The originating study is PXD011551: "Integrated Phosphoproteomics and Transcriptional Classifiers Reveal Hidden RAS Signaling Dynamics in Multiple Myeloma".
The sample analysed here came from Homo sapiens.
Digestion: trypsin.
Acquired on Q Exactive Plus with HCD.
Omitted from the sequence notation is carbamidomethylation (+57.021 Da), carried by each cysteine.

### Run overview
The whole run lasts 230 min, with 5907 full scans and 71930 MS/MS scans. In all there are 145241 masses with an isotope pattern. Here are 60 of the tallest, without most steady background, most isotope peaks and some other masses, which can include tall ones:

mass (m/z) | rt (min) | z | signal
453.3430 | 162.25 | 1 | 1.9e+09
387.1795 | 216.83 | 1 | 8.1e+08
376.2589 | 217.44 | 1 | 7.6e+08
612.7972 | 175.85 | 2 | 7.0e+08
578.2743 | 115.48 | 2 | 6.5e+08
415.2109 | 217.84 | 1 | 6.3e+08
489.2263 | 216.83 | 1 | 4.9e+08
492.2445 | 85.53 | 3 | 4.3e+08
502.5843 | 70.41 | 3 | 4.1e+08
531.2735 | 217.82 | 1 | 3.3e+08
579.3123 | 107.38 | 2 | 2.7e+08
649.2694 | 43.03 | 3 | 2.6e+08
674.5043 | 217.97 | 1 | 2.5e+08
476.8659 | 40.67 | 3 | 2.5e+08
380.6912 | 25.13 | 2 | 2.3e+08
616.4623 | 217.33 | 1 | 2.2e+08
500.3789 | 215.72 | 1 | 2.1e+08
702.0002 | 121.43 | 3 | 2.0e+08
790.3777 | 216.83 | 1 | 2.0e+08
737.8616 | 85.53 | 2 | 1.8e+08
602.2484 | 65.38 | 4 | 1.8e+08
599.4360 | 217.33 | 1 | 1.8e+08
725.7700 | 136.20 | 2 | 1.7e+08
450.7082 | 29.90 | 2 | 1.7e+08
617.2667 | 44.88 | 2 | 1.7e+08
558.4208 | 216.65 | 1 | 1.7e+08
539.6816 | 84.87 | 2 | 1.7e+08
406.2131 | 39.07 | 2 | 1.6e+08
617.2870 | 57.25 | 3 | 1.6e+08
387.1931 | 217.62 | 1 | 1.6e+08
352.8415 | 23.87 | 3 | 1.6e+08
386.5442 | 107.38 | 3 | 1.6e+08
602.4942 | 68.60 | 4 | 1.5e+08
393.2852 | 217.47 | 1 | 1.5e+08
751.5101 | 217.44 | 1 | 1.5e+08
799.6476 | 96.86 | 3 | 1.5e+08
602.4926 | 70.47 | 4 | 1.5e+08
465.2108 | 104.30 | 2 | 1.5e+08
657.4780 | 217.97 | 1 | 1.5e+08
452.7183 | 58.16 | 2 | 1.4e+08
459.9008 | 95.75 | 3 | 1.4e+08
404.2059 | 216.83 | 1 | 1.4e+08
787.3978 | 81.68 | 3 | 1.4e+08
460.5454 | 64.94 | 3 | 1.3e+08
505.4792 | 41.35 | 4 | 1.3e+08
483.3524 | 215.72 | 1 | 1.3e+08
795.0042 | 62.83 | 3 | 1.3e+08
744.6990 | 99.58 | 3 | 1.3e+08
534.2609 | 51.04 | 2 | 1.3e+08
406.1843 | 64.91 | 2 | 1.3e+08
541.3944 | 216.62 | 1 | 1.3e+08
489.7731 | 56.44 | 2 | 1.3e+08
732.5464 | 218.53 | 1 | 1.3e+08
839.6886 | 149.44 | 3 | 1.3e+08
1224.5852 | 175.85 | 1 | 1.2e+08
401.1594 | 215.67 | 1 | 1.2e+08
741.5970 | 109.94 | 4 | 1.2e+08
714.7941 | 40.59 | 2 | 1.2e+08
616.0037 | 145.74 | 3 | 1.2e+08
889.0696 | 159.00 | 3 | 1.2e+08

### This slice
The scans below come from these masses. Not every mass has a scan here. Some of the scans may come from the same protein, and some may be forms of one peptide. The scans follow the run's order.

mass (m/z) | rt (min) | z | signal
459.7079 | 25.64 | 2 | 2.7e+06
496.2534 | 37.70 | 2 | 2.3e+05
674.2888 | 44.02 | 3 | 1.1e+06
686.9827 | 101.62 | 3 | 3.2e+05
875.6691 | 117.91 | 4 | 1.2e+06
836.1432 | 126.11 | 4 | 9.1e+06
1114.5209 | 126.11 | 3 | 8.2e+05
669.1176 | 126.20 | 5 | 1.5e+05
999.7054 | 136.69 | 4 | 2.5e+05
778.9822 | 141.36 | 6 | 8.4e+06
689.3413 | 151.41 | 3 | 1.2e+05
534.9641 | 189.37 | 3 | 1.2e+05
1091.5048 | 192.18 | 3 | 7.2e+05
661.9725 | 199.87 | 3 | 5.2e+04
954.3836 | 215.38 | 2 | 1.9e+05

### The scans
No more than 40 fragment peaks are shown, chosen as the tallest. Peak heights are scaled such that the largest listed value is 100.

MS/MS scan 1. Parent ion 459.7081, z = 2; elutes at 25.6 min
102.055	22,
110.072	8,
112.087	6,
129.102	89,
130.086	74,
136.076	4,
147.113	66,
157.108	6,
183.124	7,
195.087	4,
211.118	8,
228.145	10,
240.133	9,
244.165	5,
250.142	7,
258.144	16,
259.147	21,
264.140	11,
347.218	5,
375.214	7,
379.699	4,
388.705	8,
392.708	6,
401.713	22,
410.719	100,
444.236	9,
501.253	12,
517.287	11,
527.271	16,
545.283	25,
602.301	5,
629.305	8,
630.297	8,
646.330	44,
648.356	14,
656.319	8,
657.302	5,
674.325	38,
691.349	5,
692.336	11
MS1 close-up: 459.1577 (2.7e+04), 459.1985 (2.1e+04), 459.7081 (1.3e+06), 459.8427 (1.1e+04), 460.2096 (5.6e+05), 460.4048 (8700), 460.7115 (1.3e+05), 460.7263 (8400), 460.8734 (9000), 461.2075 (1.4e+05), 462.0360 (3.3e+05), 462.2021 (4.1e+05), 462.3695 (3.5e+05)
Candidate sequences:
#1 RAFS[Phospho]TEK [0.75]
#2 RAFST[Phospho]EK [0.25]
Positional isomers that this scan does not fully resolve.
Source protein: Actin-related protein 10 (ACTR10, Q9NZ32)
What each peak is (top candidate):
102.055,immonium E
112.087,immonium R-NH3
129.102,y(1)-H2O+
130.086,y(1)-NH3+
147.113,y(1)+
211.118,b(2)-NH3+
228.145,b(2)+
258.144,y(2)-H2O+
347.218,a(3)+
375.214,b(3)+
410.719,p-H3PO4++
444.236,b(4)-H3PO4+
545.283,b(5)-H3PO4+
674.325,b(6)-H3PO4+

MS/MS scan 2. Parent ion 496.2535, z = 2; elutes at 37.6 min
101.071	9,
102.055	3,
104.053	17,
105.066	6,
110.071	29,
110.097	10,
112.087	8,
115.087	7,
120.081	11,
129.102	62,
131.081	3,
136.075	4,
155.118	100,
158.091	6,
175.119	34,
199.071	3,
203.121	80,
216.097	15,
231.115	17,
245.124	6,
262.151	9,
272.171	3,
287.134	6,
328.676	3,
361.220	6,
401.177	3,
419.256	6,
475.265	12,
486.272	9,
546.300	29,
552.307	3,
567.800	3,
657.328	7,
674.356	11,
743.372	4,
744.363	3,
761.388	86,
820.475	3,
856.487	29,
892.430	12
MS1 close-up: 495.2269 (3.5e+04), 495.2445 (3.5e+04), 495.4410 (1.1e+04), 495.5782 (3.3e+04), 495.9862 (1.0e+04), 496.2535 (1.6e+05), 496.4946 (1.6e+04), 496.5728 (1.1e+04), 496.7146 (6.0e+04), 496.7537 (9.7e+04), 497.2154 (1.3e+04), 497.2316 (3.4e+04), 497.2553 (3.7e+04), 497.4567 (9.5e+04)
Candidate sequences:
#1 MVSQNKER [0.98]
Source protein: Protein NPAT (NPAT, Q14207)
What each peak is:
101.071,immonium Q
102.055,immonium E
104.053,immonium M
112.087,immonium R-NH3
158.091,y(1)-NH3+
175.119,y(1)+
203.121,a(2)+
216.097,int(SQ)
231.115,b(2)+
287.134,y(2)-NH3+
328.676,y(5)-H2O++
546.300,y(4)+
657.328,y(5)-NH3+
674.356,y(5)+
743.372,y(6)-H2O+
744.363,y(6)-NH3+
761.388,y(6)+

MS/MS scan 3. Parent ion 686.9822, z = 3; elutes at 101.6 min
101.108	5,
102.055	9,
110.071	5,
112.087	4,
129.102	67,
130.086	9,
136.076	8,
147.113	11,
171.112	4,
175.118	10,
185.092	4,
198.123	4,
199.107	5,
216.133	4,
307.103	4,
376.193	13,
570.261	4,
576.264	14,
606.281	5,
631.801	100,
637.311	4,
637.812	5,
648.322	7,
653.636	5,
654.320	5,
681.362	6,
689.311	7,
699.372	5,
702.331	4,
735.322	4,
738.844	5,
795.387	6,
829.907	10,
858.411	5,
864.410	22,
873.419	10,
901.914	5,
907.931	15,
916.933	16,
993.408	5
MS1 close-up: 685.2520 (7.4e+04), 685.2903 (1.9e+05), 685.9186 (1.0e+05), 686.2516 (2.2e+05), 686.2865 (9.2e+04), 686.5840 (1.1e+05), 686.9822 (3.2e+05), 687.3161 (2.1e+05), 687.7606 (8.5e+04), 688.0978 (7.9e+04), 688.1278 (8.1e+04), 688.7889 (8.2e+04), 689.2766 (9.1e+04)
Candidate sequences:
#1 KSSS[Phospho]LVDIREEETEGGSR [0.70]
#2 KSS[Phospho]SLVDIREEETEGGSR [0.25]
Positional isomers that this scan does not fully resolve.
Source protein: Alsin (ALS2, Q96Q42)
What each peak is (top candidate):
101.108,a(1)+
102.055,immonium E
112.087,immonium R-NH3
175.118,y(1)+
198.123,b(2)-H2O+
199.107,b(2)-NH3+
216.133,b(2)+
376.193,y(4)+
606.281,y(6)+
631.801,y(11)++
654.320,p-H3PO4+++
689.311,y(12)++
699.372,b(7)-H3PO4+
735.322,y(7)+
738.844,y(13)++
795.387,y(14)++
829.907,y(15)-H3PO4++
873.419,y(16)-H3PO4++
916.933,y(17)-H3PO4++
993.408,y(9)+

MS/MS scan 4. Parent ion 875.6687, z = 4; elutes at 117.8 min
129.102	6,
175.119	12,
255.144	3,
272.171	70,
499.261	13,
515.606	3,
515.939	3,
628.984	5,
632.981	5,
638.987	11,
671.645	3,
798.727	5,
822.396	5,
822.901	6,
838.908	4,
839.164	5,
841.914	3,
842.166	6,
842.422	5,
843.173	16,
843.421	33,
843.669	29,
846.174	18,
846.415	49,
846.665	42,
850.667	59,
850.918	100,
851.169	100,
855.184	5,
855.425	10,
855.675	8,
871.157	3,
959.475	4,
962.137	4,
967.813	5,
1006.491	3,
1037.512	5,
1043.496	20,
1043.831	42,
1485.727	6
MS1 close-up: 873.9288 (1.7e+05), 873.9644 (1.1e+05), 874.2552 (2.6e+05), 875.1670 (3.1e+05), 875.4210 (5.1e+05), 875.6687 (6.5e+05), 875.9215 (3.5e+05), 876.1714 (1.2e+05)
Candidate sequences:
#1 RVQDLSAGGQGSLTDSGPERRPEGPGAQAPSS[Phospho]PR picked at isotope +2 [0.55]
Source protein: Alpha-taxilin (TXLNA, P40222), if the peptide is right
What each peak is:
175.119,y(1)+
255.144,y(2)-NH3+
272.171,y(2)+
499.261,b(4)+
671.645,y(19)+++
798.727,b(23)+++
850.667,p-H3PO4++++
850.918,p-H3PO4++++ iso1
851.169,p-H3PO4++++ iso2
1006.491,b(20)++
1485.727,b(15)+

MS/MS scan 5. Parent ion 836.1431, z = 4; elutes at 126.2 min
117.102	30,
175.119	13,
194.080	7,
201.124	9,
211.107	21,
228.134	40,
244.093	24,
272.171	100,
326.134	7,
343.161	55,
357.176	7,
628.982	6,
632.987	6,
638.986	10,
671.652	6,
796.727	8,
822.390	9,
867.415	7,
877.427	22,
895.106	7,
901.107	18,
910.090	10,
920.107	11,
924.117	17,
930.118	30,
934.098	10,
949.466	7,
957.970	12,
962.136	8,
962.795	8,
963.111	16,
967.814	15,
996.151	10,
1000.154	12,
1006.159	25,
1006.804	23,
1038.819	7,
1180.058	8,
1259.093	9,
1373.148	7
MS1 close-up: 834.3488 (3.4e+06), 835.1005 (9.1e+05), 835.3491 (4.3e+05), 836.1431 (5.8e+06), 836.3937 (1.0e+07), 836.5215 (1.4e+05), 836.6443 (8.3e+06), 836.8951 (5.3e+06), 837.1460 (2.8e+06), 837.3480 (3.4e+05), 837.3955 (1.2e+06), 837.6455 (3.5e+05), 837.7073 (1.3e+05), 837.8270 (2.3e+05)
Candidate sequences:
#1 VQDLSAGGQGSLTDSGPERRPEGPGAQAPSS[Phospho]PR [0.50]
#2 VQDLSAGGQGSLTDSGPERRPEGPGAQAPS[Phospho]SPR [0.10]
Positional isomers that this scan does not fully resolve.
Source protein: Alpha-taxilin (TXLNA, P40222), if the peptide is right
What each peak is (top candidate):
175.119,y(1)+
201.124,int(LS)
211.107,b(2)-NH3+
228.134,b(2)+
244.093,int(QD)
272.171,y(2)+
326.134,b(3)-NH3+
343.161,b(3)+
357.176,int(QDL)
671.652,y(19)+++
877.427,y(16)-H2O++
910.090,y(27)+++
957.970,y(19)-H3PO4++
962.795,y(29)+++
1038.819,y(31)+++

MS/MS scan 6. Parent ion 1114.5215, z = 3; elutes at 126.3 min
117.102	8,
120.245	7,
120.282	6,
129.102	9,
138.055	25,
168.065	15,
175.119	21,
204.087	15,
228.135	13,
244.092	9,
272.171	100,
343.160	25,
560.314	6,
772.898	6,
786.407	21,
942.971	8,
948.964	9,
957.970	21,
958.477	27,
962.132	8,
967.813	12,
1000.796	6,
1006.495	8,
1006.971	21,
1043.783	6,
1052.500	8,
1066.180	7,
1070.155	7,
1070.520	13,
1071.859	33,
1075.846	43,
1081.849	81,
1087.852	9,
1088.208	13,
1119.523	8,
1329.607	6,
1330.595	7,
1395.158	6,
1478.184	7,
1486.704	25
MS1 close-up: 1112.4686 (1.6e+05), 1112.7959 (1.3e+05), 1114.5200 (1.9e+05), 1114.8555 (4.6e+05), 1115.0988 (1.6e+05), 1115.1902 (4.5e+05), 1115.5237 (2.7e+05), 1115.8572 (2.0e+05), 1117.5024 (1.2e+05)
Candidate sequences:
#1 VQDLSAGGQGSLTDSGPERRPEGPGAQAPSS[Phospho]PR [0.85]
#2 VQDLSAGGQGSLTDSGPERRPEGPGAQAPS[Phospho]SPR [0.05]
Positional isomers that this scan does not fully resolve.
Source protein: Alpha-taxilin (TXLNA, P40222)
What each peak is (top candidate):
175.119,y(1)+
228.135,b(2)+
244.092,int(QD)
272.171,y(2)+
343.160,b(3)+
772.898,y(15)-H3PO4++
957.970,y(19)-H3PO4++
958.477,y(19)-H3PO4++ iso1
1006.495,b(20)++
1006.971,y(19)++
1081.849,p-H3PO4+++
1119.523,b(22)++
1329.607,b(14)+
1330.595,y(13)+
1486.704,y(14)+

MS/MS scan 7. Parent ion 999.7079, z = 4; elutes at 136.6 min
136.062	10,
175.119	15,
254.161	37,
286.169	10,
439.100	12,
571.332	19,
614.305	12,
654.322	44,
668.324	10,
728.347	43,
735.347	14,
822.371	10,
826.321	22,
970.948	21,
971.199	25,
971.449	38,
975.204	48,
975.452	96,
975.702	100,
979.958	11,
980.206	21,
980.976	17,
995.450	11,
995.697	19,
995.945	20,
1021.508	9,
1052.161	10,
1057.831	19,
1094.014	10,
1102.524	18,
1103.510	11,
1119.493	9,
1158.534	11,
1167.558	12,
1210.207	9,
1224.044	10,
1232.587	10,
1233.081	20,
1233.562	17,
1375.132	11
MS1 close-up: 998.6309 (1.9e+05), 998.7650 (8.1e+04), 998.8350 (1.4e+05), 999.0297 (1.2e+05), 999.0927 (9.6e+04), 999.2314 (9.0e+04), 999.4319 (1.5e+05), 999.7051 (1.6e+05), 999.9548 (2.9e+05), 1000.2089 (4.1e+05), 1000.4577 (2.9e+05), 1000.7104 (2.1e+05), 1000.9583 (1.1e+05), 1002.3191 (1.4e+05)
Candidate sequences:
#1 RPQYS[Phospho]NPPVQGEVMEGADNQGAGEQGRPVRQNMYR [0.90]
Source protein: Y-box-binding protein 1 (YBX1, P67809)
What each peak is:
175.119,y(1)+
254.161,b(2)+
614.305,b(5)-H3PO4+
654.322,y(17)+++
668.324,b(12)-H3PO4++
728.347,b(6)-H3PO4+
735.347,y(20)+++
826.321,b(6)+
975.204,p-H3PO4++++
975.452,p-H3PO4++++ iso1
975.702,p-H3PO4++++ iso2
980.976,y(17)++
995.450,p-NH3++++
995.697,p-NH3++++ iso1
995.945,p-NH3++++ iso2
1021.508,b(9)-H3PO4+
1094.014,y(20)-NH3++
1102.524,y(20)++
1119.493,b(9)+
1158.534,y(21)-NH3++
1224.044,y(22)-NH3++
1375.132,y(25)++

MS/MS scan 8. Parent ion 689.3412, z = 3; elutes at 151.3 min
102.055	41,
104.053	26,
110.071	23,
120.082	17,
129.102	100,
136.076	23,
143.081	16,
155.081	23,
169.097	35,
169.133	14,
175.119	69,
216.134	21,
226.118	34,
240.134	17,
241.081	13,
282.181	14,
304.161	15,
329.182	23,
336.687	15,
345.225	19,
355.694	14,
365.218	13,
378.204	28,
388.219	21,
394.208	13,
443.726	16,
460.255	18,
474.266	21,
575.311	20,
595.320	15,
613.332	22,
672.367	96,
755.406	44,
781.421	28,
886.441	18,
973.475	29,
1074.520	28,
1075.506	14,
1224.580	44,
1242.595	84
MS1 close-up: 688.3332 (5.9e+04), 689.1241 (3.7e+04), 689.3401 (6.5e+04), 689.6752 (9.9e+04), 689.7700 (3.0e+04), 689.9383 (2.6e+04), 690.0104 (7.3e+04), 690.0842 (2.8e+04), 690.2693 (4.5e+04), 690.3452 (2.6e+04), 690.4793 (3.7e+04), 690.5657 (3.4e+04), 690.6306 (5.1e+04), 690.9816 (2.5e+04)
Candidate sequences:
#1 SKATPGAPALTSMT[Phospho]PTAVER [0.99]
Source protein: Protein HIRA (HIRA, P54198)
What each peak is:
102.055,immonium E
104.053,immonium M
155.081,int(PG)
169.097,int(AP)
175.119,y(1)+
216.134,b(2)+
226.118,int(PGA)
240.134,int(APA)
282.181,int(PAL)
304.161,y(2)+
336.687,y(6)++
355.694,b(8)++
378.204,y(7)-H3PO4++
388.219,b(4)+
394.208,int(PGAPA)
443.726,y(8)-H3PO4++
474.266,y(4)+
575.311,y(5)+
595.320,b(7)-H2O+
613.332,b(7)+
672.367,y(6)+
755.406,y(7)-H3PO4+
781.421,b(9)+
886.441,y(8)-H3PO4+
973.475,y(9)-H3PO4+
1074.520,y(10)-H3PO4+

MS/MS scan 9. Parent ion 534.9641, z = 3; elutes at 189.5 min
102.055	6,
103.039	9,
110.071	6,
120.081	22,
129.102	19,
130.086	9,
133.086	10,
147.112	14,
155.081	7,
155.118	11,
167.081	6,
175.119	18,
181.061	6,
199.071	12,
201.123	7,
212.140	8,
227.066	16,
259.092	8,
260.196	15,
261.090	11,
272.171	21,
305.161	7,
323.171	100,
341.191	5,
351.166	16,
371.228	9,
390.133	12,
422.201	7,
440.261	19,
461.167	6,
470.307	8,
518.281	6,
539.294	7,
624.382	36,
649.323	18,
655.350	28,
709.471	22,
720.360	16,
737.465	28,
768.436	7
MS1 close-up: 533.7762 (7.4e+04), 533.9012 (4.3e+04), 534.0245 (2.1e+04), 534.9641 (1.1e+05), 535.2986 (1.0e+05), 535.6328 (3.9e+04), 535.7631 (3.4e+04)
Candidate sequences:
#1 RLSLPGLLSQVS[Phospho]PR [0.98]
Source protein: Alsin (ALS2, Q96Q42)
What each peak is:
175.119,y(1)+
272.171,y(2)+
341.191,y(3)-H3PO4+
371.228,int(GLLS)
440.261,y(4)-H3PO4+
470.307,b(4)+
624.382,b(6)+
655.350,y(6)-H3PO4+
709.471,a(7)+
737.465,b(7)+
768.436,y(7)-H3PO4+

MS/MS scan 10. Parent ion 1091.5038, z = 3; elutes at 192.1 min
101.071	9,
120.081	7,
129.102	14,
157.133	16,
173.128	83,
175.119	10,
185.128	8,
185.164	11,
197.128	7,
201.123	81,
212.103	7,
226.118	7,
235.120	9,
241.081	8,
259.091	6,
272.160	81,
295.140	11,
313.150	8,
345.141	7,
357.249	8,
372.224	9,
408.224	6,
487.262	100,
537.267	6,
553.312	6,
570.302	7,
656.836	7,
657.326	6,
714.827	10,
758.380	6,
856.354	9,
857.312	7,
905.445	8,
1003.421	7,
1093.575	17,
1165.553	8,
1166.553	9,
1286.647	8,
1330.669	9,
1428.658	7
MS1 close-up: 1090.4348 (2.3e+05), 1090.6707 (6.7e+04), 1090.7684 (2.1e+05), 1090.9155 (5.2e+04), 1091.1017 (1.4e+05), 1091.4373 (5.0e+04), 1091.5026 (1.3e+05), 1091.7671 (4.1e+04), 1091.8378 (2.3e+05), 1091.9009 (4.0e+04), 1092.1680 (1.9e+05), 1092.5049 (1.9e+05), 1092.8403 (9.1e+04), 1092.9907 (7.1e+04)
Candidate sequences:
#1 TVAISDAAQLPHDYCTTPGGTLFSTT[Phospho]PGGTR [0.70]
#2 TVAISDAAQLPHDYCTTPGGTLFS[Phospho]TTPGGTR [0.15]
Positional isomers that this scan does not fully resolve.
Source protein: Eukaryotic translation initiation factor 4E-binding protein 2 (EIF4EBP2, Q13542)
What each peak is (top candidate):
101.071,immonium Q
120.081,immonium F
157.133,int(AI-CO)
173.128,a(2)+
175.119,y(1)+
185.128,int(AI)
201.123,b(2)+
212.103,int(PGG)
235.120,int(PH)
272.160,b(3)+
313.150,int(TPGG)
345.141,int(SDAA)
487.262,y(5)+
570.302,y(6)-H3PO4+
714.827,y(14)++
758.380,y(8)-H3PO4+
856.354,y(8)+
905.445,y(9)-H3PO4+
1003.421,y(9)+
1330.669,y(14)-H3PO4+
1428.658,y(14)+

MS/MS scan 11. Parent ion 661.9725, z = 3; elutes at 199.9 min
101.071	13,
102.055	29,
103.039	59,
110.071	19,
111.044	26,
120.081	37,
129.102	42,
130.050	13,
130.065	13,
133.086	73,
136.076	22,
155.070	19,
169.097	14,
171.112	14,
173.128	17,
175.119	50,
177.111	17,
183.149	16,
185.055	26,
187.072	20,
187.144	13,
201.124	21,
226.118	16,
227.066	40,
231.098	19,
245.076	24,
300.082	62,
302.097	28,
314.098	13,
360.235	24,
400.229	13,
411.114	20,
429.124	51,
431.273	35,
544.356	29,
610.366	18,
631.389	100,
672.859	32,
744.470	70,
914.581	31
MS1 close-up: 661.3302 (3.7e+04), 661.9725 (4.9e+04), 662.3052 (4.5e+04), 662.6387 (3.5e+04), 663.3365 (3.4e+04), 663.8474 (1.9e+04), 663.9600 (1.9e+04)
Candidate sequences:
#1 [Acetyl]-SDS[Phospho]DLGEDEGLLSLAGKR [0.70]
#2 [Acetyl]-S[Phospho]DSDLGEDEGLLSLAGKR [0.25]
Positional isomers that this scan does not fully resolve.
Source protein: Homeobox protein TGIF2 (TGIF2, Q9GZN2)
What each peak is (top candidate):
102.055,a(1)+
130.050,b(1)+
171.112,int(LG)
173.128,int(LS-CO)
175.119,y(1)+
187.072,int(GE)
201.124,int(LS)
227.066,b(2)-H2O+
245.076,b(2)+
302.097,int(GED)
314.098,b(3)-H3PO4+
360.235,y(3)+
429.124,b(4)-H3PO4+
431.273,y(4)+
544.356,y(5)+
631.389,y(6)+
672.859,y(13)++
744.470,y(7)+
914.581,y(9)+

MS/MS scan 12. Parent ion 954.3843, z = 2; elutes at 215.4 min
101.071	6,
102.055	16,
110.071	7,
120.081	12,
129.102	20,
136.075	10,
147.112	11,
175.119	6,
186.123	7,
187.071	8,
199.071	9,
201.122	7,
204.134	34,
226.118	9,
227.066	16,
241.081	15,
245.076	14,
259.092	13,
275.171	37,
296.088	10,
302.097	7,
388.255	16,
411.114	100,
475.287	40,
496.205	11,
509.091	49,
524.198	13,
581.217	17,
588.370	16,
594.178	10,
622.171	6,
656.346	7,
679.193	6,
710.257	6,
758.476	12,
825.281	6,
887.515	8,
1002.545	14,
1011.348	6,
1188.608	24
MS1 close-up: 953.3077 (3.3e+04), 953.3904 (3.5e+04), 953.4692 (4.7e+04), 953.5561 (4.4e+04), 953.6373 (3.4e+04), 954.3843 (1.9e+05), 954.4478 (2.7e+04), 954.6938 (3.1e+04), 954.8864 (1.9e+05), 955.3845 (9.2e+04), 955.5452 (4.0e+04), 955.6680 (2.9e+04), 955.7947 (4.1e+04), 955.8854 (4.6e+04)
Candidate sequences:
#1 [Acetyl]-S[Phospho]DS[Phospho]DLGEDEGLLSLAGK [0.99]
Source protein: Homeobox protein TGIF2 (TGIF2, Q9GZN2)
What each peak is:
102.055,immonium E
129.102,y(1)-H2O+
147.112,y(1)+
186.123,y(2)-H2O+
187.071,int(GE)
201.122,int(LS)
204.134,y(2)+
227.066,b(2)-H3PO4+
245.076,int(ED)
275.171,y(3)+
302.097,int(GED)
388.255,y(4)+
475.287,y(5)+
509.091,b(4)-H3PO4+
588.370,y(6)+
622.171,b(5)-H3PO4+
679.193,b(6)-H3PO4+
758.476,y(8)+
887.515,y(9)+
1002.545,y(10)+
1188.608,y(12)+

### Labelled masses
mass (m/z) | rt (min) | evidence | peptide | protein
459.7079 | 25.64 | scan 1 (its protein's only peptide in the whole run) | RAFS[Phospho]TEK (site uncertain) | ACTR10 (rests on one peptide)
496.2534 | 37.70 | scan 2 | MVSQNKER | NPAT
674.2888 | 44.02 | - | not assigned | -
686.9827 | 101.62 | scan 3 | KSSS[Phospho]LVDIREEETEGGSR (site uncertain) | ALS2
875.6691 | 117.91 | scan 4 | RVQDLSAGGQGSLTDSGPERRPEGPGAQAPSS[Phospho]PR picked at isotope +2 (uncertain) | TXLNA, if the peptide is right
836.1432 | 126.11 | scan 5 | VQDLSAGGQGSLTDSGPERRPEGPGAQAPSS[Phospho]PR (uncertain) | TXLNA, if the peptide is right
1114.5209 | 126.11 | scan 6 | VQDLSAGGQGSLTDSGPERRPEGPGAQAPSS[Phospho]PR (site uncertain) | TXLNA
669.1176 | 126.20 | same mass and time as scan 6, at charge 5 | VQDLSAGGQGSLTDSGPERRPEGPGAQAPSS[Phospho]PR (site uncertain) | TXLNA
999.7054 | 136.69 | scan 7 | RPQYS[Phospho]NPPVQGEVMEGADNQGAGEQGRPVRQNMYR | YBX1
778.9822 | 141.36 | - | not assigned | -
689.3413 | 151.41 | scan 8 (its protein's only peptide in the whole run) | SKATPGAPALTSMT[Phospho]PTAVER | HIRA (rests on one peptide)
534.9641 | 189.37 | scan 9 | RLSLPGLLSQVS[Phospho]PR | ALS2
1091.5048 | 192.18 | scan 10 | TVAISDAAQLPHDYCTTPGGTLFSTT[Phospho]PGGTR (site uncertain) | EIF4EBP2
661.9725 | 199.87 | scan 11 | [Acetyl]-SDS[Phospho]DLGEDEGLLSLAGKR (site uncertain) | TGIF2
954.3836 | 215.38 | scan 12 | [Acetyl]-S[Phospho]DS[Phospho]DLGEDEGLLSLAGK | TGIF2

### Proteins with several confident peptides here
- Scans 3 and 9: 2 peptides of Alsin (ALS2, Q96Q42). These scans cover residues 463-494 of its 1657 residues.
- Scans 11 and 12: 2 peptides of Homeobox protein TGIF2 (TGIF2, Q9GZN2). These scans cover residues 2-19 of its 237 residues.